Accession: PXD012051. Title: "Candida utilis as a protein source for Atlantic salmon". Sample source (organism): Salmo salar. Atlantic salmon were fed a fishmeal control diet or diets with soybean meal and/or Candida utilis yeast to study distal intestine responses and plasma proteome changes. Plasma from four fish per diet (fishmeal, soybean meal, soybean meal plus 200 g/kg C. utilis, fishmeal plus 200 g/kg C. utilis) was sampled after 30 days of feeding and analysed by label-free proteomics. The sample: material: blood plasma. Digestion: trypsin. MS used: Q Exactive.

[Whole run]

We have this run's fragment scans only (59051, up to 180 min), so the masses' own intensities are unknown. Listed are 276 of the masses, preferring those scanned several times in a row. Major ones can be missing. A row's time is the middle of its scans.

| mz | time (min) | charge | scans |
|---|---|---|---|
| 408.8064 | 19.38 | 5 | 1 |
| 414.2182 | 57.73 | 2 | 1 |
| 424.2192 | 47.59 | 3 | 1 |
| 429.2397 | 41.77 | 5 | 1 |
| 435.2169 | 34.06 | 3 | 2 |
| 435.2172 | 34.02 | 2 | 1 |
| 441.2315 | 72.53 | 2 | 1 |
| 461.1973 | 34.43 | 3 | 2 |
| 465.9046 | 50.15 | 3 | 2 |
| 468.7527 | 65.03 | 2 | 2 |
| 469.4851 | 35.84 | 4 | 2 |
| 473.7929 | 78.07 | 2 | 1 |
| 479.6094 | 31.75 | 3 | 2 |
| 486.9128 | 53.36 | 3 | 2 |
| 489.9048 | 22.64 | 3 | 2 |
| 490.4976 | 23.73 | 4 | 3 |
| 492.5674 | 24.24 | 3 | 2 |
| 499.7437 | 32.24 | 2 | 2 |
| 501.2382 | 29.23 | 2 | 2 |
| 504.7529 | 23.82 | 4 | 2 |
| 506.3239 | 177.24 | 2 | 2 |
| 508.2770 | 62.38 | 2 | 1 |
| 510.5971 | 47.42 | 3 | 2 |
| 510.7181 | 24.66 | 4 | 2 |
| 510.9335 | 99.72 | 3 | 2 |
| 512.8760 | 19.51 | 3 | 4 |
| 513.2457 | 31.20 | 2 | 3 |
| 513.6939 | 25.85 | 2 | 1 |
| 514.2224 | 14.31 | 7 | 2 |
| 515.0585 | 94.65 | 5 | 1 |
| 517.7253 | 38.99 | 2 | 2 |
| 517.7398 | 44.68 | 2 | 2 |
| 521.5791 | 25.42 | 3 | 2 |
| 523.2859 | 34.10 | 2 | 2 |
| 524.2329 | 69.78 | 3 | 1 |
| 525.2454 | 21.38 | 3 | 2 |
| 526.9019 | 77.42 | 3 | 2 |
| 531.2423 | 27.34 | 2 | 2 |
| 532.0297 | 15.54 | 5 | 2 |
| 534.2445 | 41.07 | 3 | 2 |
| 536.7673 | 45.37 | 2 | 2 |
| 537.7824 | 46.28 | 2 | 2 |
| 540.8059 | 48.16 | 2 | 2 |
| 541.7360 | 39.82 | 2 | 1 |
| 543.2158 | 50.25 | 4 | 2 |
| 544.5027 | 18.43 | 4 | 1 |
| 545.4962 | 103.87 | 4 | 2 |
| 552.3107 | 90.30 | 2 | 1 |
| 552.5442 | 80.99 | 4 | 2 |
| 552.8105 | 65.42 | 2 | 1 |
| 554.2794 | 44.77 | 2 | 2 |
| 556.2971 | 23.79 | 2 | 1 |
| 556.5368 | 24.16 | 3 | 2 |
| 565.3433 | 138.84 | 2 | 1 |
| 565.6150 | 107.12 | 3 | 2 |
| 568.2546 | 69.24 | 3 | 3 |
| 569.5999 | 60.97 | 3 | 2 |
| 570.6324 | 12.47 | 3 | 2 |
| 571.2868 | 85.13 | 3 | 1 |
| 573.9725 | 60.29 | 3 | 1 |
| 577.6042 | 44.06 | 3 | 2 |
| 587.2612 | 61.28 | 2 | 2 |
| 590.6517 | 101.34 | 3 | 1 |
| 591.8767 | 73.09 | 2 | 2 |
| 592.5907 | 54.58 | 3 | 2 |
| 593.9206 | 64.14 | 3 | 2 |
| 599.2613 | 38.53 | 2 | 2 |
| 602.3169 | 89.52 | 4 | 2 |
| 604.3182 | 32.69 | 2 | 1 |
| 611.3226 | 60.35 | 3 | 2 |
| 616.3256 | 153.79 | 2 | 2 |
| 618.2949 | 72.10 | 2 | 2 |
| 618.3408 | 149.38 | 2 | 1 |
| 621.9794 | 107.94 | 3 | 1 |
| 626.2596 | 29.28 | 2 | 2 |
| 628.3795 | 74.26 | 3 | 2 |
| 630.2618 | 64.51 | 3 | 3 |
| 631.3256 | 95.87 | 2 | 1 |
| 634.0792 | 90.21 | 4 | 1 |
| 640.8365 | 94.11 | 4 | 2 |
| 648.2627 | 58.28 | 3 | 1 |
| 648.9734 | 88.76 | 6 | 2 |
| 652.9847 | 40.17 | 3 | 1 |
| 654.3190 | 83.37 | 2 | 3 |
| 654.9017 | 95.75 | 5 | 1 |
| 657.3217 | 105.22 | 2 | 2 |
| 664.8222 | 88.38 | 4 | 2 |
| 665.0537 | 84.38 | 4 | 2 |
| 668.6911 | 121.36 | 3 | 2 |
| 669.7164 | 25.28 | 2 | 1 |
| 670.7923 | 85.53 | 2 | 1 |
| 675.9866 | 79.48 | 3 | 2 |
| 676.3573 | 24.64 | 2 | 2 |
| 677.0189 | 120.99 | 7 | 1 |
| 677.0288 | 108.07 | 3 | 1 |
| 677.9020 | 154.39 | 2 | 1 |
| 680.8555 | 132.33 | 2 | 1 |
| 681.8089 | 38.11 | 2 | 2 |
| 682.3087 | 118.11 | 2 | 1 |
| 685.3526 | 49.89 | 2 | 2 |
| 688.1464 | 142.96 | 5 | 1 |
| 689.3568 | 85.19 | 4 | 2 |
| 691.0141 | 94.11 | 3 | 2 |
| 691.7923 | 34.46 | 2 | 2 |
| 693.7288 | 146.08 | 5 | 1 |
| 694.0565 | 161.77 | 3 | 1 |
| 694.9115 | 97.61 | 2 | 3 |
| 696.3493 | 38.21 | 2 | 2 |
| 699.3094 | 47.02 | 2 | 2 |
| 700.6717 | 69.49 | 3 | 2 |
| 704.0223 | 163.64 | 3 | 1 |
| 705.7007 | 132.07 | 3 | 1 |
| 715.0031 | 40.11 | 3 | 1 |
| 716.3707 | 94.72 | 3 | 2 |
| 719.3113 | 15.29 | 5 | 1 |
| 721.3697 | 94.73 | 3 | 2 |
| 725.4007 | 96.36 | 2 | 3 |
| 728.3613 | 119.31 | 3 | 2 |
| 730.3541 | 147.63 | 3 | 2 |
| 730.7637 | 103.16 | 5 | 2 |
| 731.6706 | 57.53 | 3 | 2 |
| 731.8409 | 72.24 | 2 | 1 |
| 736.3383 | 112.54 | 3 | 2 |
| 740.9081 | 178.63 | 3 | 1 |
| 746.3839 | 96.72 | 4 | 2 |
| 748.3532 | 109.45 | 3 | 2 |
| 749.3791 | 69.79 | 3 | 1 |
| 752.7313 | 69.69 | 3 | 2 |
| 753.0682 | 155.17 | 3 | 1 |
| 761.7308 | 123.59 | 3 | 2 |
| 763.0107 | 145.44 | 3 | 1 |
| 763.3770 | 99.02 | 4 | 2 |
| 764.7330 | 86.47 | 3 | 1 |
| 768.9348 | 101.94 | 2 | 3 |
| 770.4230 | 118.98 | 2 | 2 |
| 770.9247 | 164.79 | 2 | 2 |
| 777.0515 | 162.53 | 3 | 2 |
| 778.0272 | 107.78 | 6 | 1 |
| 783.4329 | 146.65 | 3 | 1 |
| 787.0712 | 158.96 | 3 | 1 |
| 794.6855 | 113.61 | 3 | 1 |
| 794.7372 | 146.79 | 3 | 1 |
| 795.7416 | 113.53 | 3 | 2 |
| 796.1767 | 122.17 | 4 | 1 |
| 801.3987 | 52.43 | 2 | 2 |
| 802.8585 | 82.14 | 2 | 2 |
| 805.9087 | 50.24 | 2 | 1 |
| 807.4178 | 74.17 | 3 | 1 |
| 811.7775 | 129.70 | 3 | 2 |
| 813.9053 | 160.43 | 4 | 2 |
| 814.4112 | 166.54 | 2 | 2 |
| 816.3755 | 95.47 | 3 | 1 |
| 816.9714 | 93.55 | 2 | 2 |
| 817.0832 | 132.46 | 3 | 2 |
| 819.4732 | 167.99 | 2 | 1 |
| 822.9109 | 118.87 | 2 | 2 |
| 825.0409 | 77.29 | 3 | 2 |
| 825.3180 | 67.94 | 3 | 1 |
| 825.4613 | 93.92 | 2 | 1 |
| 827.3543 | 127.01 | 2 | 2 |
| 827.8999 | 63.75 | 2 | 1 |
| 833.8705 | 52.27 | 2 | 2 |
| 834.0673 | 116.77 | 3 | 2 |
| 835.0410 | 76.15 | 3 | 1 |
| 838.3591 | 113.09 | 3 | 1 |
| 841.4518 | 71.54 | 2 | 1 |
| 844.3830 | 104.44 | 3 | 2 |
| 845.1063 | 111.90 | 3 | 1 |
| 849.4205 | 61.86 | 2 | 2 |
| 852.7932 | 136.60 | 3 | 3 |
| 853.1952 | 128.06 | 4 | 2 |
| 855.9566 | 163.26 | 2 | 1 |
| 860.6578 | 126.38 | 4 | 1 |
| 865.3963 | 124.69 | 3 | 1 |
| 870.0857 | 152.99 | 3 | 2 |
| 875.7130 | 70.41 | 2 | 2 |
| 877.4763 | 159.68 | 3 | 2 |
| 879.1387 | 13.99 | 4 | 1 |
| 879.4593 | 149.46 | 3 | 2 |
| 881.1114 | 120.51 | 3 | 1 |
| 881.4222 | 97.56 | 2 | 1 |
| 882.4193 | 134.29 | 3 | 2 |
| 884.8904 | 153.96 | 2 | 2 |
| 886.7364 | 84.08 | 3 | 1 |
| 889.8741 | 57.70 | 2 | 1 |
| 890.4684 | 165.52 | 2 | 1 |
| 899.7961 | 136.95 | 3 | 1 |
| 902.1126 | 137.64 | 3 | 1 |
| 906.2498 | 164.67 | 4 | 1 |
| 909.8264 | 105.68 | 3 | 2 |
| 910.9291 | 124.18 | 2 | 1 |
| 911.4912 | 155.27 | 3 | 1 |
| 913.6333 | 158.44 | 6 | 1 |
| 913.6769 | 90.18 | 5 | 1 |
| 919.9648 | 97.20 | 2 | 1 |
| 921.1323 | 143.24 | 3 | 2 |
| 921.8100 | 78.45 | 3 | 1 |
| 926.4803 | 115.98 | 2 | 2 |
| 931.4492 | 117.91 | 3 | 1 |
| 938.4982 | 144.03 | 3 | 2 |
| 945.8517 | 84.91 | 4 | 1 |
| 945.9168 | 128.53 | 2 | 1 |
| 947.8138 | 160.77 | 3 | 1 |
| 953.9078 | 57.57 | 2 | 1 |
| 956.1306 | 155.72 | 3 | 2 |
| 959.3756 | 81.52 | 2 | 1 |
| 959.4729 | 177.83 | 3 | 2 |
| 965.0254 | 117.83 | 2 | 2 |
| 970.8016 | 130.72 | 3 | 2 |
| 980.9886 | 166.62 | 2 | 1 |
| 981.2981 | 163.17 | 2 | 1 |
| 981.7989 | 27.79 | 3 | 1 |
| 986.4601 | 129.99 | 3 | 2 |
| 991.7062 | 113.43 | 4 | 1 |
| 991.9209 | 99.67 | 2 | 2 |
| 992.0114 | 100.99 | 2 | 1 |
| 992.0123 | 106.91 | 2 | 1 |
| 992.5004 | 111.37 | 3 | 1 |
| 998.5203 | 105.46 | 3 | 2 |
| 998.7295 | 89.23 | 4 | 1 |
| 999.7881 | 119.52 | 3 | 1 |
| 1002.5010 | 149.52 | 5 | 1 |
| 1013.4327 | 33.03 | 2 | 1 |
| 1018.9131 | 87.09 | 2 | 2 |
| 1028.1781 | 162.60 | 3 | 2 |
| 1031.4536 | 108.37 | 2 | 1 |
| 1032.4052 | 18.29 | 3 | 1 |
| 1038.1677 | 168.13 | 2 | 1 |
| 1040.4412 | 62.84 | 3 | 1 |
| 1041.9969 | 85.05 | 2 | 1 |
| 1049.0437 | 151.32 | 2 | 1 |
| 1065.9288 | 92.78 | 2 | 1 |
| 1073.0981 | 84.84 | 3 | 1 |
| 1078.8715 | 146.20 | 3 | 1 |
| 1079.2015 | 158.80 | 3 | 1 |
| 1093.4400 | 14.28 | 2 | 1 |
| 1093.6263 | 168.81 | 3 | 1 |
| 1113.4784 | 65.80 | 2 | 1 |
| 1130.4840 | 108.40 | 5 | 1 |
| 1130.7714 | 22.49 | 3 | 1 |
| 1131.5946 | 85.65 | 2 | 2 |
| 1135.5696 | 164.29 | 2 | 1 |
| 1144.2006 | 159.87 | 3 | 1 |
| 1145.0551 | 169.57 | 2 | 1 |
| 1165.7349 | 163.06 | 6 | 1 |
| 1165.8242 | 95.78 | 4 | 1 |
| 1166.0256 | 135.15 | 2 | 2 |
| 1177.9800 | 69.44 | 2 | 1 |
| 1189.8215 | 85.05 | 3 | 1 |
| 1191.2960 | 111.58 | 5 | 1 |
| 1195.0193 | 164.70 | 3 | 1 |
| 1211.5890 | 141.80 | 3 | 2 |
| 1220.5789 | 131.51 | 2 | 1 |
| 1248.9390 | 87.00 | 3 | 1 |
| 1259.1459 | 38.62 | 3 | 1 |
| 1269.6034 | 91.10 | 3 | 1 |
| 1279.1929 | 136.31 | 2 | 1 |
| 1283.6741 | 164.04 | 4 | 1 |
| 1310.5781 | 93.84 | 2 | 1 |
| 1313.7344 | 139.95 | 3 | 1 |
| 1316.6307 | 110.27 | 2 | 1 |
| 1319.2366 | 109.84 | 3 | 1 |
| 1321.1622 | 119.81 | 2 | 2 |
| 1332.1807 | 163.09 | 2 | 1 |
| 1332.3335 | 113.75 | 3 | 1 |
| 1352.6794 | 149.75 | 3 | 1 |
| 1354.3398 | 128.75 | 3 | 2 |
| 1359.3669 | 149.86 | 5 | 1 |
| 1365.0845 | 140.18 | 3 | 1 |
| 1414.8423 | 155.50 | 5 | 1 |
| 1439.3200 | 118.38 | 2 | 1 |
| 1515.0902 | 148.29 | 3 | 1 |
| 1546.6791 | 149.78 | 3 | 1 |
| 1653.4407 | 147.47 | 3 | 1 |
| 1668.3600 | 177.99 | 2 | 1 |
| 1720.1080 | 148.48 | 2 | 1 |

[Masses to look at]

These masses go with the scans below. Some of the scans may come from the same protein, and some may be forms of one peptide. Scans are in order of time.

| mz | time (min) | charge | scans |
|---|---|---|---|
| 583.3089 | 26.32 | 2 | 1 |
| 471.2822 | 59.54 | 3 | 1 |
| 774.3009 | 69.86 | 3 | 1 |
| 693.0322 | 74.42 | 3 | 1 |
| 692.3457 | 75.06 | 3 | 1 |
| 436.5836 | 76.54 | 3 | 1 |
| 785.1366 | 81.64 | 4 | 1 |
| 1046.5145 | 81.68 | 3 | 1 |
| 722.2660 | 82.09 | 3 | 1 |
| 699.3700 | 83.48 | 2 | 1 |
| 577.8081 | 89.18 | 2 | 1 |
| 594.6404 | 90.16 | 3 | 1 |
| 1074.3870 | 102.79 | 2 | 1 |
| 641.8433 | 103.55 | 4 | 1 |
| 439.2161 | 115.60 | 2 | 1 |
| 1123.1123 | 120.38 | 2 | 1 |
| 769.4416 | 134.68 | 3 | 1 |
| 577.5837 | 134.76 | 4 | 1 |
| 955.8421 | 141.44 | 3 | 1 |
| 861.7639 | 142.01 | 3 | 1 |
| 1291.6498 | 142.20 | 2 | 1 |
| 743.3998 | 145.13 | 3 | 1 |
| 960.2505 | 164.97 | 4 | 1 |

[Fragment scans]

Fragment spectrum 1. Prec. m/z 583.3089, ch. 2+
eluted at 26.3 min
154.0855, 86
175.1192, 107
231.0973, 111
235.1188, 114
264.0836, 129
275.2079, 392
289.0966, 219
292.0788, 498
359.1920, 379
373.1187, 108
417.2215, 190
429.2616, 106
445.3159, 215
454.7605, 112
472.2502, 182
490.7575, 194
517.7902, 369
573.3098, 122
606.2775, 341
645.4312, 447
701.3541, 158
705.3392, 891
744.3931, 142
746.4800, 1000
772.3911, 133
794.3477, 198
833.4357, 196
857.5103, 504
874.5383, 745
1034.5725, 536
Possible peptides: {"MC[Carbamidomethyl]QTSLGLKK": "99%"}
Protein: Complement C3 (LOC106569365, A0A1S3LZ12)
Annotated peaks: {"275.21": "y2+", "445.32": "y4+", "645.43": "y6+", "746.48": "y7+", "874.54": "y8+", "1034.57": "y9+", "517.79": "y9++", "292.08": "b2+", "857.51": "y8-NH3+", "429.26": "y8-NH3++", "264.08": "a2+", "289.10": "C[Carbamidomethyl]Q internal", "359.19": "TSLG internal"}

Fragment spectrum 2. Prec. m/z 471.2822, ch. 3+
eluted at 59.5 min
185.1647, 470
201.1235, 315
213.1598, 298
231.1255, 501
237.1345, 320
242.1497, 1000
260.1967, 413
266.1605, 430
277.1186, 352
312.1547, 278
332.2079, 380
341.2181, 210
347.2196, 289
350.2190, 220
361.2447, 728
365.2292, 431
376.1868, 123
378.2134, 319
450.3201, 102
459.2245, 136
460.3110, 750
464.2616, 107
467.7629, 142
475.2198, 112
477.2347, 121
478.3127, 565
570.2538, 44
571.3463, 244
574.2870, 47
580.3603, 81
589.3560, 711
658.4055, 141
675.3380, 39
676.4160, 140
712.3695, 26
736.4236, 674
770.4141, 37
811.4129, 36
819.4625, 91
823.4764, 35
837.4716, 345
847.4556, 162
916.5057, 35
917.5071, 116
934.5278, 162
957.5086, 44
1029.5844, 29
Possible peptides: {"KHVLPTFEVTLK": "98%"}
Protein: Complement C3 (LOC106569365, A0A1S3LZ12)
Annotated peaks: {"260.20": "y2+", "361.24": "y3+", "460.31": "y4+", "589.36": "y5+", "736.42": "y6+", "837.47": "y7+", "934.53": "y8+", "467.76": "y8++", "266.16": "b2+", "365.23": "b3+", "478.31": "b4+", "676.42": "b6+", "823.48": "b7+", "571.35": "y5-H2O+", "819.46": "y7-H2O+", "916.51": "y8-H2O+", "347.22": "b3-H2O+", "658.41": "b6-H2O+", "450.32": "a4+", "185.16": "VL-CO internal", "201.12": "VT internal", "213.16": "VL internal", "237.13": "HV internal", "277.12": "FE internal", "350.22": "HVL internal", "376.19": "FEV internal", "475.22": "PTFE internal", "477.23": "TFEV internal", "574.29": "PTFEV internal", "675.34": "PTFEVT internal"}

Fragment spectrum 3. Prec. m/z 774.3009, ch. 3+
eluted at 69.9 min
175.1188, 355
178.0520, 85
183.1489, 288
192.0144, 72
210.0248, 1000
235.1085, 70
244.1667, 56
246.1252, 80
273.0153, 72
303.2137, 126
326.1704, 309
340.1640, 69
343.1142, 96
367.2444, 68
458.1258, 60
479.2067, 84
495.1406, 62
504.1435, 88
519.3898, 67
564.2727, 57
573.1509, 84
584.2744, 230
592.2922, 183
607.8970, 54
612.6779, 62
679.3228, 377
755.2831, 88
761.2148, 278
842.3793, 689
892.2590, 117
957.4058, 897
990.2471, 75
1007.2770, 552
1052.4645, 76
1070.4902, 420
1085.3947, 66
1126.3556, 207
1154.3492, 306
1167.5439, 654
Possible peptides: {"C[Carbamidomethyl]C[Carbamidomethyl]HDGMMDFPLDYSC[Carbamidomethyl]EKR": "99%"}
Protein: Complement C3 (LOC106569365, A0A1S3LZ12)
Annotated peaks: {"175.12": "y1+", "303.21": "y2+", "679.32": "y5+", "340.16": "y5++", "842.38": "y6+", "957.41": "y7+", "479.21": "y7++", "1070.49": "y8+", "1167.54": "y9+", "584.27": "y9++", "458.13": "b3+", "573.15": "b4+", "761.21": "b6+", "892.26": "b7+", "1007.28": "b8+", "504.14": "b8++", "1154.35": "b9+", "495.14": "b8-H2O++", "1126.36": "a9+", "326.17": "PLD internal"}

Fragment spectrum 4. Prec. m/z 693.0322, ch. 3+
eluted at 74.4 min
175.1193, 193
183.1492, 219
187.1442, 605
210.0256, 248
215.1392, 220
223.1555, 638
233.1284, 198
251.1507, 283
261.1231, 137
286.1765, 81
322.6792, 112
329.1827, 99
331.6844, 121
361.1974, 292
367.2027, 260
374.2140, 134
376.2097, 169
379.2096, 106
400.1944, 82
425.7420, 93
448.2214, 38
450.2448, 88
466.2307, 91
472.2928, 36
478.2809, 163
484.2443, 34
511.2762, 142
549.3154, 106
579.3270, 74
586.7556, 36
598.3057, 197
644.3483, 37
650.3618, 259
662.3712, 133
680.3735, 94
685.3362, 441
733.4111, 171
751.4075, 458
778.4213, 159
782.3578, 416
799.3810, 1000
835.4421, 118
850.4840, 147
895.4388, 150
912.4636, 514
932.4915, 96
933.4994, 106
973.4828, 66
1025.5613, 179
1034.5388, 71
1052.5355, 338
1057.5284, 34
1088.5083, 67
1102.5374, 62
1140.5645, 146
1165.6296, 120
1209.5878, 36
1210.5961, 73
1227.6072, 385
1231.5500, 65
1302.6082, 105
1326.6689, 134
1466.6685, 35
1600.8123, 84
Possible peptides: {"HIQVTTAVSDLLNSSHQAR": "99%"}
Protein: Complement C3 (LOC106569365, A0A1S3LZ12)
Annotated peaks: {"175.12": "y1+", "374.21": "y3+", "511.28": "y4+", "598.31": "y5+", "685.34": "y6+", "799.38": "y7+", "400.19": "y7++", "912.46": "y8+", "1025.56": "y9+", "1140.56": "y10+", "1227.61": "y11+", "1326.67": "y12+", "251.15": "b2+", "379.21": "b3+", "478.28": "b4+", "579.33": "b5+", "680.37": "b6+", "751.41": "b7+", "376.21": "b7++", "850.48": "b8+", "425.74": "b8++", "1052.54": "b10+", "1165.63": "b11+", "782.36": "y7-NH3+", "895.44": "y8-NH3+", "448.22": "y8-NH3++", "1209.59": "y11-H2O+", "1210.60": "y11-NH3+", "361.20": "b3-H2O+", "662.37": "b6-H2O+", "331.68": "b6-H2O++", "733.41": "b7-H2O+", "367.20": "b7-H2O++", "1034.54": "b10-H2O+", "223.16": "a2+", "329.18": "QVT internal"}
Likely co-fragmented peptide: KVMIKPYKPMTFVQTDKPIYNPGQTVQFR (5+, m/z 691.77): y3+ 450.24, b4+ 472.29, y4+ 549.32, y5+ 650.36, y6+ 778.42, y7+ 835.44, y8+ 932.49

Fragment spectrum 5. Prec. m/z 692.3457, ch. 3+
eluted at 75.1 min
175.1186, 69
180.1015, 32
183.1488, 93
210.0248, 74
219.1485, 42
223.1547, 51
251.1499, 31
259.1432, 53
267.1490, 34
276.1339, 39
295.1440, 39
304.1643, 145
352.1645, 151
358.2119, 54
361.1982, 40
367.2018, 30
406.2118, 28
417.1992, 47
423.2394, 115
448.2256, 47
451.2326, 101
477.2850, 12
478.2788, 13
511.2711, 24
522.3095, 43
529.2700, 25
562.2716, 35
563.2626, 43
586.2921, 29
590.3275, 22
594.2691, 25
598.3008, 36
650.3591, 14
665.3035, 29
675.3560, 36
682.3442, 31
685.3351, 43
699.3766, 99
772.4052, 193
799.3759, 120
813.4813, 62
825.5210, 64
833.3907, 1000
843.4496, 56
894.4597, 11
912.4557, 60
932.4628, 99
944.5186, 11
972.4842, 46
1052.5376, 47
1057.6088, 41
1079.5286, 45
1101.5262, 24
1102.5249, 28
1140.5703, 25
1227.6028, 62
Possible peptides: {"KQNSAGIFQEEAPINSWR": "99%"}
Protein: Complement C3 (LOC106569365, A0A1S3LZ12)
Annotated peaks: {"175.12": "y1+", "361.20": "y2+", "448.23": "y3+", "562.27": "y4+", "675.36": "y5+", "772.41": "y6+", "843.45": "y7+", "972.48": "y8+", "1101.53": "y9+", "529.27": "b5+", "586.29": "b6+", "699.38": "b7+", "682.34": "b7-NH3+", "1102.52": "y9+ isotope"}
Likely co-fragmented peptide: HIQVTTAVSDLLNSSHQAR (3+, m/z 693.03): b2+ 251.15, b4+ 478.28, y4+ 511.27, y5+ 598.30, y6+ 685.34, y7+ 799.38, y8+ 912.46, b10+ 1052.54, y10+ 1140.57, y11+ 1227.60

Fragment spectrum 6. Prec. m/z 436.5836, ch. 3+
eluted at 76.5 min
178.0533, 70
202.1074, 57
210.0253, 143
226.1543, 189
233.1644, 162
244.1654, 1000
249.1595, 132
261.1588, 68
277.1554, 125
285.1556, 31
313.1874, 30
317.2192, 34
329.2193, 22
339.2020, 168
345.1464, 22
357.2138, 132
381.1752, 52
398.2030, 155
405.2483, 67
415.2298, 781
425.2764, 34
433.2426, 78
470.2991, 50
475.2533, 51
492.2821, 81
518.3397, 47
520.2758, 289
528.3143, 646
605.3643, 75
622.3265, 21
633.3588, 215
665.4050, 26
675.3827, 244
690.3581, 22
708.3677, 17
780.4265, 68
Possible peptides: {"DKLYLFIGNPK": "99%"}
Protein: Complement C3 (LOC106569365, A0A1S3LZ12)
Annotated peaks: {"244.17": "y2+", "415.23": "y4+", "528.31": "y5+", "675.38": "y6+", "357.21": "b3+", "520.28": "b4+", "633.36": "b5+", "780.43": "b6+", "226.15": "y2-H2O+", "398.20": "y4-NH3+", "339.20": "b3-H2O+", "329.22": "a3+", "492.28": "a4+", "605.36": "a5+", "233.16": "LF-CO internal", "249.16": "LY-CO internal", "261.16": "LF internal", "277.16": "LY internal", "285.16": "IGN internal", "405.25": "KLY internal"}

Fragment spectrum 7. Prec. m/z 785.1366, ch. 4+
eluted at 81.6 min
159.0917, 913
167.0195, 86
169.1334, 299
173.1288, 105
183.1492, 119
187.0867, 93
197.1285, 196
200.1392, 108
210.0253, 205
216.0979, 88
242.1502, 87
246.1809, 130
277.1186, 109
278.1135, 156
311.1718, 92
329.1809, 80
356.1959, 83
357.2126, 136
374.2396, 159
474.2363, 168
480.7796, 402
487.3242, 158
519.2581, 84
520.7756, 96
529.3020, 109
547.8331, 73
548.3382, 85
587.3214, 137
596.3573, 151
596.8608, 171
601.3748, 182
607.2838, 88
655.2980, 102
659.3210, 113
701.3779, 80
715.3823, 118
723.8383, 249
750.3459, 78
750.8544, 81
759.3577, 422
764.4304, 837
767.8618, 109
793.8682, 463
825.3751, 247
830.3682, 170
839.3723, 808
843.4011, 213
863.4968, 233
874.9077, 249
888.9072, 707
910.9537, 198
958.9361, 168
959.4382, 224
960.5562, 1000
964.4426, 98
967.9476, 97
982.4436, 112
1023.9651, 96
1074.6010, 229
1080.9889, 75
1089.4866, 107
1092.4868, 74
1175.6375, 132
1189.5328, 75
Possible peptides: {"KAESLTASDREEEAC[Carbamidomethyl]VWTNPVYNIQVK": "99%"}
Protein: Complement C3 (LOC106569365, A0A1S3LZ12)
Annotated peaks: {"246.18": "y2+", "374.24": "y3+", "487.32": "y4+", "764.43": "y6+", "863.50": "y7+", "960.56": "y8+", "480.78": "y8++", "1074.60": "y9+", "1175.64": "y10+", "910.95": "y15++", "200.14": "b2+", "329.18": "b3+", "529.30": "b5+", "701.38": "b7+", "659.32": "b12++", "723.84": "b13++", "759.36": "b14++", "839.37": "b15++", "888.91": "b16++", "1089.49": "b19++", "357.21": "y3-NH3+", "311.17": "b3-H2O+", "750.35": "b14-H2O++", "830.37": "b15-H2O++", "1023.97": "b18-NH3++", "1080.99": "b19-NH3++", "169.13": "PV-CO internal", "197.13": "PV internal", "216.10": "TN internal", "242.15": "IQ internal", "278.11": "YN internal", "356.20": "NIQ internal", "474.24": "NPVY internal", "519.26": "YNIQ internal", "587.32": "PVYNI internal", "715.38": "PVYNIQ internal", "159.09": "imm. W", "750.85": "b14-H2O++ isotope"}

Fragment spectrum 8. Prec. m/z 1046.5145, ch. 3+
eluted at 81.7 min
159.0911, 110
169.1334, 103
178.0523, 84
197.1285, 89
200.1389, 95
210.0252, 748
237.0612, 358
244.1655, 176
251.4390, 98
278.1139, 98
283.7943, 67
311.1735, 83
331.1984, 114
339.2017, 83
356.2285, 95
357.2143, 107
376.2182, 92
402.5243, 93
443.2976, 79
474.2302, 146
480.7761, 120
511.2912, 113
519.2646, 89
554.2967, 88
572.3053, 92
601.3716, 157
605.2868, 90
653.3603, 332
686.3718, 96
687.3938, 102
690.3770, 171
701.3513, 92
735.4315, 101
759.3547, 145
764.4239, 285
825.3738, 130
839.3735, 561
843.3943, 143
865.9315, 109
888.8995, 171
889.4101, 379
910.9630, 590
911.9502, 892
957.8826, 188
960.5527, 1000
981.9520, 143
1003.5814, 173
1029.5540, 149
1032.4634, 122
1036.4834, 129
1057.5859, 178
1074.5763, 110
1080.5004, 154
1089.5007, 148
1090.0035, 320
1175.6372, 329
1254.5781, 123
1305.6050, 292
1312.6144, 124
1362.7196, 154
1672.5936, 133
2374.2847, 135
Same neutral mass as scan 7, in a different charge state and at about the same time. Shared peaks include that scan's b15++, b16++, b19++, y6+, y8+, y8++, y10+ and y15++.
Possible peptides: {"KAESLTASDREEEAC[Carbamidomethyl]VWTNPVYNIQVK": "90%"}
Protein: Complement C3 (LOC106569365, A0A1S3LZ12)
Annotated peaks: {"244.17": "y4++", "601.37": "y5+", "764.42": "y6+", "960.55": "y8+", "480.78": "y8++", "1074.58": "y9+", "1175.64": "y10+", "910.96": "y15++", "1254.58": "y21++", "200.14": "b2+", "759.35": "b14++", "839.37": "b15++", "888.90": "b16++", "981.95": "b17++", "1032.46": "b18++", "1089.50": "b19++", "356.23": "y3-H2O+", "357.21": "y3-NH3+", "1057.59": "y9-NH3+", "311.17": "b3-H2O+", "511.29": "b5-H2O+", "1080.50": "b19-H2O++", "169.13": "PV-CO internal", "197.13": "PV internal", "278.11": "YN internal", "474.23": "NPVY internal", "159.09": "imm. W", "1090.00": "b19++ isotope"}

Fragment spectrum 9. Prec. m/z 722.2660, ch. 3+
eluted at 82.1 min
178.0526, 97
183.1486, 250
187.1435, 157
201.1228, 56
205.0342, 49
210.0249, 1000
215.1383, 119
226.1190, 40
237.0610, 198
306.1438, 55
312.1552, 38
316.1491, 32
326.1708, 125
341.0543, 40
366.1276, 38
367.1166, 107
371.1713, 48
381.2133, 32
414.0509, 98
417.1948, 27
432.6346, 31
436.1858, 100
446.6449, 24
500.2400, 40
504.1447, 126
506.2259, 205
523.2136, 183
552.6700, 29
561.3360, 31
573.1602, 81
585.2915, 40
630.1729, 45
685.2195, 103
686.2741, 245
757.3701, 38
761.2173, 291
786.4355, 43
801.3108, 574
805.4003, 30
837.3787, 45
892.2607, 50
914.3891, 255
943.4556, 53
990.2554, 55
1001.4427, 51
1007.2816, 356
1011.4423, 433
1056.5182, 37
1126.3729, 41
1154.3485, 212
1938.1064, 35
Relative to scan 3, the neutral mass is about 156.10 Da lighter. The peaks in common include scan 3's b4+, b6+, b7+, b8+, b8++ and b9+. Moved by the same mass: that scan's y5+ to 523.21 (y4+ here), y6+ to 686.27 (y5+ here), y7+ to 801.31 (y6+ here), y8+ to 914.39 (y7+ here), y9+ to 1011.44 (y8+ here).
Possible peptides: {"C[Carbamidomethyl]C[Carbamidomethyl]HDGMMDFPLDYSC[Carbamidomethyl]EK": "99%"}
Protein: Complement C3 (LOC106569365, A0A1S3LZ12)
Annotated peaks: {"436.19": "y3+", "523.21": "y4+", "686.27": "y5+", "801.31": "y6+", "914.39": "y7+", "1011.44": "y8+", "506.23": "y8++", "573.16": "b4+", "630.17": "b5+", "761.22": "b6+", "892.26": "b7+", "1007.28": "b8+", "504.14": "b8++", "1154.35": "b9+", "326.17": "PLD internal", "366.13": "DYS internal"}

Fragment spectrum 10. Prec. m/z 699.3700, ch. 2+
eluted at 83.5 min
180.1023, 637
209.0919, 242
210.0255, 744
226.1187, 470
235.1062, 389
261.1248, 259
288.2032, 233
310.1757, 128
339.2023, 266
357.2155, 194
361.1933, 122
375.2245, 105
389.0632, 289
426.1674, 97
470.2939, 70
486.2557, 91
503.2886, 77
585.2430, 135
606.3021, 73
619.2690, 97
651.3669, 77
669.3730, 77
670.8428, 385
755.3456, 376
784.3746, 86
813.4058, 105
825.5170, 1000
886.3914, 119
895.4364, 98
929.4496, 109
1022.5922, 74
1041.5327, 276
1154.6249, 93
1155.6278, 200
Possible peptides: {"DKLIDFYQLDK": "99%"}
Protein: Complement C3 (LOC106569365, A0A1S3LZ12)
Annotated peaks: {"375.22": "y3+", "503.29": "y4+", "813.41": "y6+", "1041.53": "y8+", "1154.62": "y9+", "357.22": "b3+", "470.29": "b4+", "486.26": "y4-NH3+", "226.12": "b2-H2O+", "339.20": "b3-H2O+", "426.17": "DFY internal"}

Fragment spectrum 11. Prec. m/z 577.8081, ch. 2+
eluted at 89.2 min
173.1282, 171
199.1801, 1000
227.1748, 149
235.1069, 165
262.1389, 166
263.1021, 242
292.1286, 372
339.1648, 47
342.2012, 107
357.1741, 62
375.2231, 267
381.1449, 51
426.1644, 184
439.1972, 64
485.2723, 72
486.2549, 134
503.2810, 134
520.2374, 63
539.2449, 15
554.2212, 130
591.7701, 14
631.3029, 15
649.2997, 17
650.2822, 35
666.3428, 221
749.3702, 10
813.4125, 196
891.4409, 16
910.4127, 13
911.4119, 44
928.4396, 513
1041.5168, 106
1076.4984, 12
Relative to scan 10, this peptide measures about 243.12 Da lighter. Shared peaks include scan 10's y3+, y4+, y6+ and y8+. Moved by the same mass: scan 10's b4+ to 227.17 (b2+ here).
Possible peptides: {"LIDFYQLDK": "99%"}
Protein: Complement C3 (LOC106569365, A0A1S3LZ12)
Annotated peaks: {"262.14": "y2+", "375.22": "y3+", "503.28": "y4+", "666.34": "y5+", "813.41": "y6+", "928.44": "y7+", "1041.52": "y8+", "227.17": "b2+", "342.20": "b3+", "485.27": "y4-H2O+", "486.25": "y4-NH3+", "911.41": "y7-NH3+", "199.18": "a2+", "235.11": "DF-CO internal", "263.10": "DF internal", "292.13": "YQ internal", "357.17": "QLD internal", "426.16": "DFY internal", "439.20": "FYQ internal", "520.24": "YQLD internal", "539.24": "IDFY internal", "554.22": "DFYQ internal"}

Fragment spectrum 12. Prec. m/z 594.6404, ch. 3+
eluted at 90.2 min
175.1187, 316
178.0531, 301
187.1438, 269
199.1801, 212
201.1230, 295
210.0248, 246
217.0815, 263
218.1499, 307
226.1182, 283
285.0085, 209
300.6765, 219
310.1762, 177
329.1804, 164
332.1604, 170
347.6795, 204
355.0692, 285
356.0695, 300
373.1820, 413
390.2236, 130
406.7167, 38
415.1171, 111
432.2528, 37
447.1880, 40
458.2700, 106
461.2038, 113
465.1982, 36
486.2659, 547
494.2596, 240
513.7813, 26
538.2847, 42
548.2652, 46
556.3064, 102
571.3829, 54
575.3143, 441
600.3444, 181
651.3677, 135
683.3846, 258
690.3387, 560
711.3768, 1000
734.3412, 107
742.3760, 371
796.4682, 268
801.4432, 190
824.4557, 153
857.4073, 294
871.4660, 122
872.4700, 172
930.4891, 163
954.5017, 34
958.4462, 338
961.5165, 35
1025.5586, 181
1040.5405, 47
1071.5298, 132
Possible peptides: {"SERIPQLTDFTFEAK": "99%"}
Protein: Complement C3 (LOC106569365, A0A1S3LZ12)
Annotated peaks: {"218.15": "y2+", "494.26": "y4+", "742.38": "y6+", "857.41": "y7+", "958.45": "y8+", "1071.53": "y9+", "217.08": "b2+", "373.18": "b3+", "486.27": "b4+", "711.38": "b6+", "824.46": "b7+", "1040.54": "b9+", "201.12": "y2-NH3+", "329.18": "y3-H2O+", "347.68": "b6-NH3++", "458.27": "a4+", "683.38": "a6+", "796.47": "a7+", "226.12": "PQ internal", "465.20": "TDFT internal"}

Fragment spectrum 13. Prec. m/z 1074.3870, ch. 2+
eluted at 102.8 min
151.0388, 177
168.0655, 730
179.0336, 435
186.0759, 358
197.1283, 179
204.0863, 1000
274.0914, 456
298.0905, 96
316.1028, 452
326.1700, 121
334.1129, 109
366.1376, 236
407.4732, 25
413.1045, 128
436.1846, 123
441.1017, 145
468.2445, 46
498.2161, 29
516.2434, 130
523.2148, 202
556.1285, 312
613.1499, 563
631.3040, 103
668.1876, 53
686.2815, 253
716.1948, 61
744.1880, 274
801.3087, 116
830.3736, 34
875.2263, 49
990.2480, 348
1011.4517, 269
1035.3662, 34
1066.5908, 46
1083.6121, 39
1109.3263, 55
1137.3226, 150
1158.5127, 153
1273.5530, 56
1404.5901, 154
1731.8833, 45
Compared with scan 9, this peptide measures about 17.02 Da lighter. Recurring here: scan 9's y3+, y4+, y5+, y6+ and y8+. Moved by the same mass: scan 9's b5+ to 613.15, b6+ to 744.19, b7+ to 875.23, b8+ to 990.25, b9+ to 1137.32.
Possible peptides: {"C[Pyro-carbamidomethyl]C[Carbamidomethyl]HDGMMDFPLDYSC[Carbamidomethyl]EK": "75%"}
Protein: Complement C3 (LOC106569365, A0A1S3LZ12), if the peptide is right
Annotated peaks: {"436.18": "y3+", "523.21": "y4+", "686.28": "y5+", "801.31": "y6+", "1011.45": "y8+", "1158.51": "y9+", "1273.55": "y10+", "1404.59": "y11+", "441.10": "b3+", "556.13": "b4+", "613.15": "b5+", "744.19": "b6+", "875.23": "b7+", "990.25": "b8+", "1137.32": "b9+", "413.10": "a3+", "716.19": "a6+", "1109.33": "a9+", "326.17": "PLD internal"}

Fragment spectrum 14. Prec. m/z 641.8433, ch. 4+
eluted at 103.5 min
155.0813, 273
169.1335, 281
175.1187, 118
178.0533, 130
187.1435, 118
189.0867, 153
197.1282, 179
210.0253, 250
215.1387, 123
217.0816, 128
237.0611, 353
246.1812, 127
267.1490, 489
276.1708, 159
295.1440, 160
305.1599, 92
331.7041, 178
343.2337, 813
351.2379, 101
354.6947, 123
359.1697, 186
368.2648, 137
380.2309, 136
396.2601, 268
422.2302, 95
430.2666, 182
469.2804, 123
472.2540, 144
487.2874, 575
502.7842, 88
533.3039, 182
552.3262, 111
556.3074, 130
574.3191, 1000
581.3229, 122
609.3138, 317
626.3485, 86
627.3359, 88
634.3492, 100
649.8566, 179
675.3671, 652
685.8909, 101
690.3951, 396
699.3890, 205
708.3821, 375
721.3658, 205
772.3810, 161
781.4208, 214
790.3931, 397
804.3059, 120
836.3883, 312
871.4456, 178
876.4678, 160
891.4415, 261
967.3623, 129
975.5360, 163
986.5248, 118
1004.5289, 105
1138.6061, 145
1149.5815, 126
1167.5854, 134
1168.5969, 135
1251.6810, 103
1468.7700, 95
Possible peptides: {"FFKPGLPFNLHVYLTDTSGSPVK": "99%"}
Protein: Complement C3 (LOC106569365, A0A1S3LZ12)
Annotated peaks: {"246.18": "y2+", "343.23": "y3+", "430.27": "y4+", "487.29": "y5+", "574.32": "y6+", "675.37": "y7+", "790.39": "y8+", "891.44": "y9+", "1004.53": "y10+", "1167.59": "y11+", "295.14": "b2+", "690.40": "b6+", "581.32": "b10++", "649.86": "b11++", "699.39": "b12++", "469.28": "y5-H2O+", "556.31": "y6-H2O+", "772.38": "y8-H2O+", "1149.58": "y11-H2O+", "267.15": "a2+", "155.08": "PG internal", "169.13": "PV-CO internal", "187.14": "LT-CO internal", "189.09": "TS internal", "197.13": "PV internal", "215.14": "LT internal", "217.08": "TD internal", "276.17": "FK internal", "359.17": "PFN internal", "396.26": "KPGL internal", "472.25": "LPFN internal", "609.31": "PFNLH internal", "708.38": "PFNLHV internal", "1168.60": "y11+ isotope"}

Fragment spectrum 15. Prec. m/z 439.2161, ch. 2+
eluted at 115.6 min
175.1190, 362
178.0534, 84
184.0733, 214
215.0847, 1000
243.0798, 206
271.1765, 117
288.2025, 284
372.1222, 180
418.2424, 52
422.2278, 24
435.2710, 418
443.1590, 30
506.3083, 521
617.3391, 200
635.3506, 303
Possible peptides: {"C[Pyro-carbamidomethyl]VEAFLR": "75%"}
Protein: Complement C3 (LOC106569365, A0A1S3LZ12), if the peptide is right
Annotated peaks: {"175.12": "y1+", "288.20": "y2+", "435.27": "y3+", "506.31": "y4+", "635.35": "y5+", "243.08": "b2+", "372.12": "b3+", "443.16": "b4+", "271.18": "y2-NH3+", "418.24": "y3-NH3+", "617.34": "y5-H2O+", "215.08": "a2+"}

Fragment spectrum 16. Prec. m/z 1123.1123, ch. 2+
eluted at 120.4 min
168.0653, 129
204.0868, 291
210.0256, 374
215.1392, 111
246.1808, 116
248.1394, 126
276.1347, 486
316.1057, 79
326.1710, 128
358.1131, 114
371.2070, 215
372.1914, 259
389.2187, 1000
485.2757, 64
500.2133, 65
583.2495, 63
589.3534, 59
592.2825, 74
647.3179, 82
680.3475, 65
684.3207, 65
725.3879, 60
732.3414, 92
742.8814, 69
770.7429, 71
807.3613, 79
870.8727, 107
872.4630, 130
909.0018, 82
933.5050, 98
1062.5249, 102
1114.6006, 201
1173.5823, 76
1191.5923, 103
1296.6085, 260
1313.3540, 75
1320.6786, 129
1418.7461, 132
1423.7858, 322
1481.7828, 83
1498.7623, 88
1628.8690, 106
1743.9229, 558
Possible peptides: {"QFLLPDIVKEEGTWTLEVK": "90%"}
Protein: Complement C3 (LOC106569365, A0A1S3LZ12)
Annotated peaks: {"246.18": "y2+", "589.35": "y5+", "933.51": "y8+", "1191.59": "y10+", "1418.75": "y12+", "1743.92": "y15+", "872.46": "y15++", "276.13": "b2+", "389.22": "b3+", "1173.58": "y10-H2O+", "1628.87": "y14-H2O+", "371.21": "b3-H2O+", "372.19": "b3-NH3+", "485.28": "b4-NH3+", "248.14": "a2+", "1114.60": "p-NH3++", "215.14": "TL internal", "326.17": "LPD internal"}

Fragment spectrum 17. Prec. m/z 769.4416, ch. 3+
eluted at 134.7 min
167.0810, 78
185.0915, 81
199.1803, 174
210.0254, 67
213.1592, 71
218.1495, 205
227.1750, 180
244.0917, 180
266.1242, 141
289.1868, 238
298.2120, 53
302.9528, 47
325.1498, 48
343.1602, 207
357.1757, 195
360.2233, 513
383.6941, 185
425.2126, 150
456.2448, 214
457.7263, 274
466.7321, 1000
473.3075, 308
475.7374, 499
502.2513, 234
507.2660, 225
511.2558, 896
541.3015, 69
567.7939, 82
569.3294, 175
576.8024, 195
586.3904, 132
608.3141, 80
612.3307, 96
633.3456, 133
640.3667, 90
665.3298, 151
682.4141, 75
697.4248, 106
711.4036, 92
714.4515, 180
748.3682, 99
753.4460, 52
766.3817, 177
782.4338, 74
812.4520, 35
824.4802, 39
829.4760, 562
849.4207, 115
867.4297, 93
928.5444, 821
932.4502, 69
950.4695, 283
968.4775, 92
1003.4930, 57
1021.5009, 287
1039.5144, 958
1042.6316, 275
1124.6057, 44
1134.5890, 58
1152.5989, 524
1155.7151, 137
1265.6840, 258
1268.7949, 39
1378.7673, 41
Possible peptides: {"HQLQTGTTTAILIVDQIIAAAK": "99%"}
Protein: Complement C3 (LOC106569365, A0A1S3LZ12)
Annotated peaks: {"218.15": "y2+", "289.19": "y3+", "360.22": "y4+", "473.31": "y5+", "586.39": "y6+", "714.45": "y7+", "829.48": "y8+", "928.54": "y9+", "266.12": "b2+", "507.27": "b4+", "608.31": "b5+", "665.33": "b6+", "766.38": "b7+", "383.69": "b7++", "867.43": "b8+", "968.48": "b9+", "1039.51": "b10+", "1152.60": "b11+", "576.80": "b11++", "1265.68": "b12+", "633.35": "b12++", "1378.77": "b13+", "697.42": "y7-NH3+", "812.45": "y8-NH3+", "748.37": "b7-H2O+", "849.42": "b8-H2O+", "425.21": "b8-H2O++", "950.47": "b9-H2O+", "475.74": "b9-H2O++", "1021.50": "b10-H2O+", "511.26": "b10-H2O++", "1134.59": "b11-H2O+", "567.79": "b11-H2O++", "1124.61": "a11+", "199.18": "IL-CO internal", "213.16": "IV internal", "227.18": "IL internal", "244.09": "DQ internal", "298.21": "AIL internal", "343.16": "VDQ internal", "357.18": "DQI internal", "456.24": "IVDQ internal"}

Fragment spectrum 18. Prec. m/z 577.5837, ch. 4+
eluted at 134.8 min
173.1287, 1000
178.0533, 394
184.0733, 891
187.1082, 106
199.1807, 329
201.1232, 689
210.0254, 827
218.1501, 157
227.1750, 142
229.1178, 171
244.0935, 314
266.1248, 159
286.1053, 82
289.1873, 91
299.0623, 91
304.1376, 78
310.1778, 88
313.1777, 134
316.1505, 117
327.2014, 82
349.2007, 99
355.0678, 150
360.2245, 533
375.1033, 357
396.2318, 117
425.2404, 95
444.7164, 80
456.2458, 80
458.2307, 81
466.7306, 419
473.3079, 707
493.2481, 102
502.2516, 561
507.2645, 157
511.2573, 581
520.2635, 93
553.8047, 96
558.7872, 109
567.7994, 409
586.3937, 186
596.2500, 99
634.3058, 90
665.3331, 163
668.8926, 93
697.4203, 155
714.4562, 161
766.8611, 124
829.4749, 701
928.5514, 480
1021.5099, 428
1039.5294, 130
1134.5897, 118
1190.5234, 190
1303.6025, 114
Possible peptides: {"HQLQTGTTTAILIVDQIIAAAK picked at isotope +1": "99%"}
Protein: Complement C3 (LOC106569365, A0A1S3LZ12)
Annotated peaks: {"218.15": "y2+", "289.19": "y3+", "360.22": "y4+", "473.31": "y5+", "586.39": "y6+", "714.46": "y7+", "829.47": "y8+", "928.55": "y9+", "266.12": "b2+", "507.26": "b4+", "665.33": "b6+", "1039.53": "b10+", "520.26": "b10++", "201.12": "y2-NH3+", "697.42": "y7-NH3+", "1021.51": "b10-H2O+", "511.26": "b10-H2O++", "1134.59": "b11-H2O+", "567.80": "b11-H2O++", "199.18": "IL-CO internal", "227.18": "IL internal", "244.09": "DQ internal", "327.20": "IAAA internal", "456.25": "IVDQ internal"}

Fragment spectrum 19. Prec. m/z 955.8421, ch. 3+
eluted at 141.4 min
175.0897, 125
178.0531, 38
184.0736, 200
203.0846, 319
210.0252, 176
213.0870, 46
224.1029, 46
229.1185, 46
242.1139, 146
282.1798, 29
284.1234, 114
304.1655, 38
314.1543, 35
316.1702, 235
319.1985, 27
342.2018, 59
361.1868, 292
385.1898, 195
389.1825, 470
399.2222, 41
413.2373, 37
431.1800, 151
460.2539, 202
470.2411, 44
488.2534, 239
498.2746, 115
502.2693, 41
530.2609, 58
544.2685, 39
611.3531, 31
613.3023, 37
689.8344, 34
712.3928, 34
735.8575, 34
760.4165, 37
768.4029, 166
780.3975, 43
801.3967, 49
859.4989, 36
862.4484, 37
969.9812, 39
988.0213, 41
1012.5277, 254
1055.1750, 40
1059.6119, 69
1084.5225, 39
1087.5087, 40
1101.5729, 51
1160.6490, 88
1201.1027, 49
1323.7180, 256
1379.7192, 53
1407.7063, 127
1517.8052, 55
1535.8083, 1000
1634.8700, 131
Possible peptides: {"MAILDVSLPSGFVPDYTSLNELLSRK": "90%"}
Protein: Complement C3 (LOC106569365, A0A1S3LZ12)
Annotated peaks: {"859.50": "y7+", "1059.61": "y9+", "1160.65": "y10+", "1323.72": "y11+", "1535.81": "y13+", "768.40": "y13++", "1634.87": "y14+", "203.08": "b2+", "316.17": "b3+", "1517.81": "y13-H2O+", "175.09": "a2+", "224.10": "PSG-H2O internal", "242.11": "PSG internal", "304.17": "GFV internal", "342.20": "ILD internal", "389.18": "PSGF internal", "413.24": "AILD internal"}

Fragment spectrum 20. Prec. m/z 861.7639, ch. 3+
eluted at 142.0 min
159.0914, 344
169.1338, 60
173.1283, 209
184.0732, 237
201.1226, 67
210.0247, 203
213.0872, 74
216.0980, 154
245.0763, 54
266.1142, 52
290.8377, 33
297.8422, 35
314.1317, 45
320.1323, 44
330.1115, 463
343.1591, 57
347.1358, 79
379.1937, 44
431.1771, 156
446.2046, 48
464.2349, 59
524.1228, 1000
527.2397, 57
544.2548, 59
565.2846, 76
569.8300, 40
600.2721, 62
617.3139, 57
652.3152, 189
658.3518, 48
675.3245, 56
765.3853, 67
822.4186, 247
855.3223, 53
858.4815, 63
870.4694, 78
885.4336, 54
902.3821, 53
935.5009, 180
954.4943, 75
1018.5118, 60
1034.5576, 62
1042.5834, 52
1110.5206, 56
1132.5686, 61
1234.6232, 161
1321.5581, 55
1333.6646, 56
Possible peptides: {"TNMVLQDSITQWMVLGISTSETK picked at isotope +1": "70%", "TNMVLQDSITQ[Deamidated]WMVLGISTSETK": "10%", "TNMVLQ[Deamidated]DSITQWMVLGISTSETK": "10%"}
The 1 Da shift has two readings: isotope or deamidation.
Protein: Complement C3 (LOC106569365, A0A1S3LZ12)
Annotated peaks (top candidate): {"464.23": "y4+", "565.28": "y5+", "652.32": "y6+", "765.39": "y7+", "822.42": "y8+", "935.50": "y9+", "1034.56": "y10+", "216.10": "b2+", "347.14": "b3+", "446.20": "b4+", "1333.66": "y12-H2O+", "330.11": "b3-NH3+", "159.09": "imm. W"}

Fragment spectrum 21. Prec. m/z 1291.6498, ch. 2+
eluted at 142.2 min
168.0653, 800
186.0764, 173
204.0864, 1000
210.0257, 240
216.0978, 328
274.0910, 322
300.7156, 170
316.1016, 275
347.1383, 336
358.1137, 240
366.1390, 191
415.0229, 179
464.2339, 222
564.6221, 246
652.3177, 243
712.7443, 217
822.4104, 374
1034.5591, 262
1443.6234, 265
Possible peptides: {"TNMVLQDSITQWMVLGISTSETK": "90%"}
Protein: Complement C3 (LOC106569365, A0A1S3LZ12)
Annotated peaks: {"464.23": "y4+", "652.32": "y6+", "822.41": "y8+", "1034.56": "y10+", "216.10": "b2+", "347.14": "b3+"}

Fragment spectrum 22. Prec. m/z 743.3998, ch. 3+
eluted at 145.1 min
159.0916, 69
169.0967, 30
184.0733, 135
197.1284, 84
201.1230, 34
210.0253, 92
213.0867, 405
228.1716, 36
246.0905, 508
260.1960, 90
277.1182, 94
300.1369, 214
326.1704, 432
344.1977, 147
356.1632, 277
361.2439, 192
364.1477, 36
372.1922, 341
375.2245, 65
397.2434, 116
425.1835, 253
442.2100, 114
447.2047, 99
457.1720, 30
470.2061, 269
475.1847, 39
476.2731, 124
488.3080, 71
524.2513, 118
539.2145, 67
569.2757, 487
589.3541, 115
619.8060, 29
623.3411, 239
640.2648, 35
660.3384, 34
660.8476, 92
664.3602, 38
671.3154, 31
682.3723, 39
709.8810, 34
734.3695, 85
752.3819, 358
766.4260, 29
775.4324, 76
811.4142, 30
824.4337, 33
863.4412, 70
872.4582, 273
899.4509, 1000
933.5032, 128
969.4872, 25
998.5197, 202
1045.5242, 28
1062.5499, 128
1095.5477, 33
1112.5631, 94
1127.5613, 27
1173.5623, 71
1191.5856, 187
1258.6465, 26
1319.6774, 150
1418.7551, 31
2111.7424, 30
Compared with scan 16, this peptide measures about 17.03 Da lighter. The peaks in common include scan 16's y5+, y8+, y10+, y12+ and y15++. Shifted by that mass: that scan's b3+ to 372.19.
Possible peptides: {"[Gln->pyro-Glu]-QFLLPDIVKEEGTWTLEVK": "99%"}
Protein: Complement C3 (LOC106569365, A0A1S3LZ12)
Annotated peaks: {"375.22": "y3+", "488.31": "y4+", "589.35": "y5+", "775.43": "y6+", "933.50": "y8+", "1062.55": "y9+", "1191.59": "y10+", "1319.68": "y11+", "660.34": "y11++", "1418.76": "y12+", "709.88": "y12++", "766.43": "y13++", "872.46": "y15++", "372.19": "b3+", "228.17": "y2-H2O+", "1045.52": "y9-NH3+", "1173.56": "y10-H2O+", "811.41": "b14-H2O++", "344.20": "a3+", "326.17": "LPD internal", "682.37": "PDIVKE internal", "159.09": "imm. W"}

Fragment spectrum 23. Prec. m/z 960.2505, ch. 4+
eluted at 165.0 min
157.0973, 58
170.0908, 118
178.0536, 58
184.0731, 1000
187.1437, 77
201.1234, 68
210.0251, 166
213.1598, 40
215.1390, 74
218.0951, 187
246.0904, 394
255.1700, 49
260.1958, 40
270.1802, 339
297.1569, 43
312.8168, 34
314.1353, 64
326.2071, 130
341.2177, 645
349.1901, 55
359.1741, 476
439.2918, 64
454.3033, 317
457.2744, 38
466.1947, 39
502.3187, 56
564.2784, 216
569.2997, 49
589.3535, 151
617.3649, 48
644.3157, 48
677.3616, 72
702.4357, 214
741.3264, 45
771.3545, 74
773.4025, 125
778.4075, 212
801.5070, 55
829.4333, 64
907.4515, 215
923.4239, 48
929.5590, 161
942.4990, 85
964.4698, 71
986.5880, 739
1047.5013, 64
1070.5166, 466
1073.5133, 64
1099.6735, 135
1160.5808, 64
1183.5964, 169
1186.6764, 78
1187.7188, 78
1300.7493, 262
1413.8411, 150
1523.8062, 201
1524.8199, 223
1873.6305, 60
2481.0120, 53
Possible peptides: {"NMLPDTVSSTYITIEGDSLADTVINSIGGAVLSELIK picked at isotope +1": "90%"}
Protein: Complement C3 (LOC106569365, A0A1S3LZ12)
Annotated peaks: {"260.20": "y2+", "187.14": "y3++", "502.32": "y4+", "589.35": "y5+", "702.44": "y6+", "801.51": "y7+", "929.56": "y9+", "986.59": "y10+", "1099.67": "y11+", "1300.75": "y13+", "1413.84": "y14+", "246.09": "b2+", "359.17": "b3+", "1524.82": "y30-H2O++", "218.10": "a2+", "314.14": "PDT internal", "341.22": "GAVL internal"}

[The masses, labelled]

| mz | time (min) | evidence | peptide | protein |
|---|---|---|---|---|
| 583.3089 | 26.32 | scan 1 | MC[Carbamidomethyl]QTSLGLKK | Complement C3 (A0A1S3LZ12) |
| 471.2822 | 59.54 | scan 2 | KHVLPTFEVTLK | Complement C3 (A0A1S3LZ12) |
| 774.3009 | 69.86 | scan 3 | C[Carbamidomethyl]C[Carbamidomethyl]HDGMMDFPLDYSC[Carbamidomethyl]EKR | Complement C3 (A0A1S3LZ12) |
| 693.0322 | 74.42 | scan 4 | HIQVTTAVSDLLNSSHQAR | Complement C3 (A0A1S3LZ12) |
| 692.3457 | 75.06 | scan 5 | KQNSAGIFQEEAPINSWR | Complement C3 (A0A1S3LZ12) |
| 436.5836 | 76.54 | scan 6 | DKLYLFIGNPK | Complement C3 (A0A1S3LZ12) |
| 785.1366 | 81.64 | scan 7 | KAESLTASDREEEAC[Carbamidomethyl]VWTNPVYNIQVK | Complement C3 (A0A1S3LZ12) |
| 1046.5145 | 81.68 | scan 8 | KAESLTASDREEEAC[Carbamidomethyl]VWTNPVYNIQVK | Complement C3 (A0A1S3LZ12) |
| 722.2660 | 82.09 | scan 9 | C[Carbamidomethyl]C[Carbamidomethyl]HDGMMDFPLDYSC[Carbamidomethyl]EK | Complement C3 (A0A1S3LZ12) |
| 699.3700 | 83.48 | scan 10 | DKLIDFYQLDK | Complement C3 (A0A1S3LZ12) |
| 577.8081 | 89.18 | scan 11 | LIDFYQLDK | Complement C3 (A0A1S3LZ12) |
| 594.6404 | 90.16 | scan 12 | SERIPQLTDFTFEAK | Complement C3 (A0A1S3LZ12) |
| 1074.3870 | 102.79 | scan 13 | C[Pyro-carbamidomethyl]C[Carbamidomethyl]HDGMMDFPLDYSC[Carbamidomethyl]EK (uncertain) | Complement C3 (A0A1S3LZ12), if the peptide is right |
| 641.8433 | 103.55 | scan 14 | FFKPGLPFNLHVYLTDTSGSPVK | Complement C3 (A0A1S3LZ12) |
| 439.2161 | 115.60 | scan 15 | C[Pyro-carbamidomethyl]VEAFLR (uncertain) | Complement C3 (A0A1S3LZ12), if the peptide is right |
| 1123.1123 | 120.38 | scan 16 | QFLLPDIVKEEGTWTLEVK | Complement C3 (A0A1S3LZ12) |
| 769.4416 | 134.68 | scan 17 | HQLQTGTTTAILIVDQIIAAAK | Complement C3 (A0A1S3LZ12) |
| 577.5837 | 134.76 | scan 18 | HQLQTGTTTAILIVDQIIAAAK picked at isotope +1 | Complement C3 (A0A1S3LZ12) |
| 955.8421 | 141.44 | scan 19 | MAILDVSLPSGFVPDYTSLNELLSRK | Complement C3 (A0A1S3LZ12) |
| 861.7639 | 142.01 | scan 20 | TNMVLQDSITQWMVLGISTSETK picked at isotope +1 (uncertain) | Complement C3 (A0A1S3LZ12) |
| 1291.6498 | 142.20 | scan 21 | TNMVLQDSITQWMVLGISTSETK | Complement C3 (A0A1S3LZ12) |
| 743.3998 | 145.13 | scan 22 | [Gln->pyro-Glu]-QFLLPDIVKEEGTWTLEVK | Complement C3 (A0A1S3LZ12) |
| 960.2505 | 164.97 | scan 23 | NMLPDTVSSTYITIEGDSLADTVINSIGGAVLSELIK picked at isotope +1 | Complement C3 (A0A1S3LZ12) |

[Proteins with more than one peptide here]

- Scans 1, 2, 3, 4, 5, 6, 7, 8, 9, 10, 11, 12, 14, 16, 17, 18, 19, 20, 21, 22 and 23: 17 peptides of Complement C3 (LOC106569365, A0A1S3LZ12). These scans cover residues 184-202, 219-230, 284-305, 357-379, 412-430, 683-700, 782-804, 953-989, 1095-1112, 1308-1322, 1387-1423, 1512-1538 and 1579-1599 of its 1642 residues. Scans 13 and 15 may belong here too.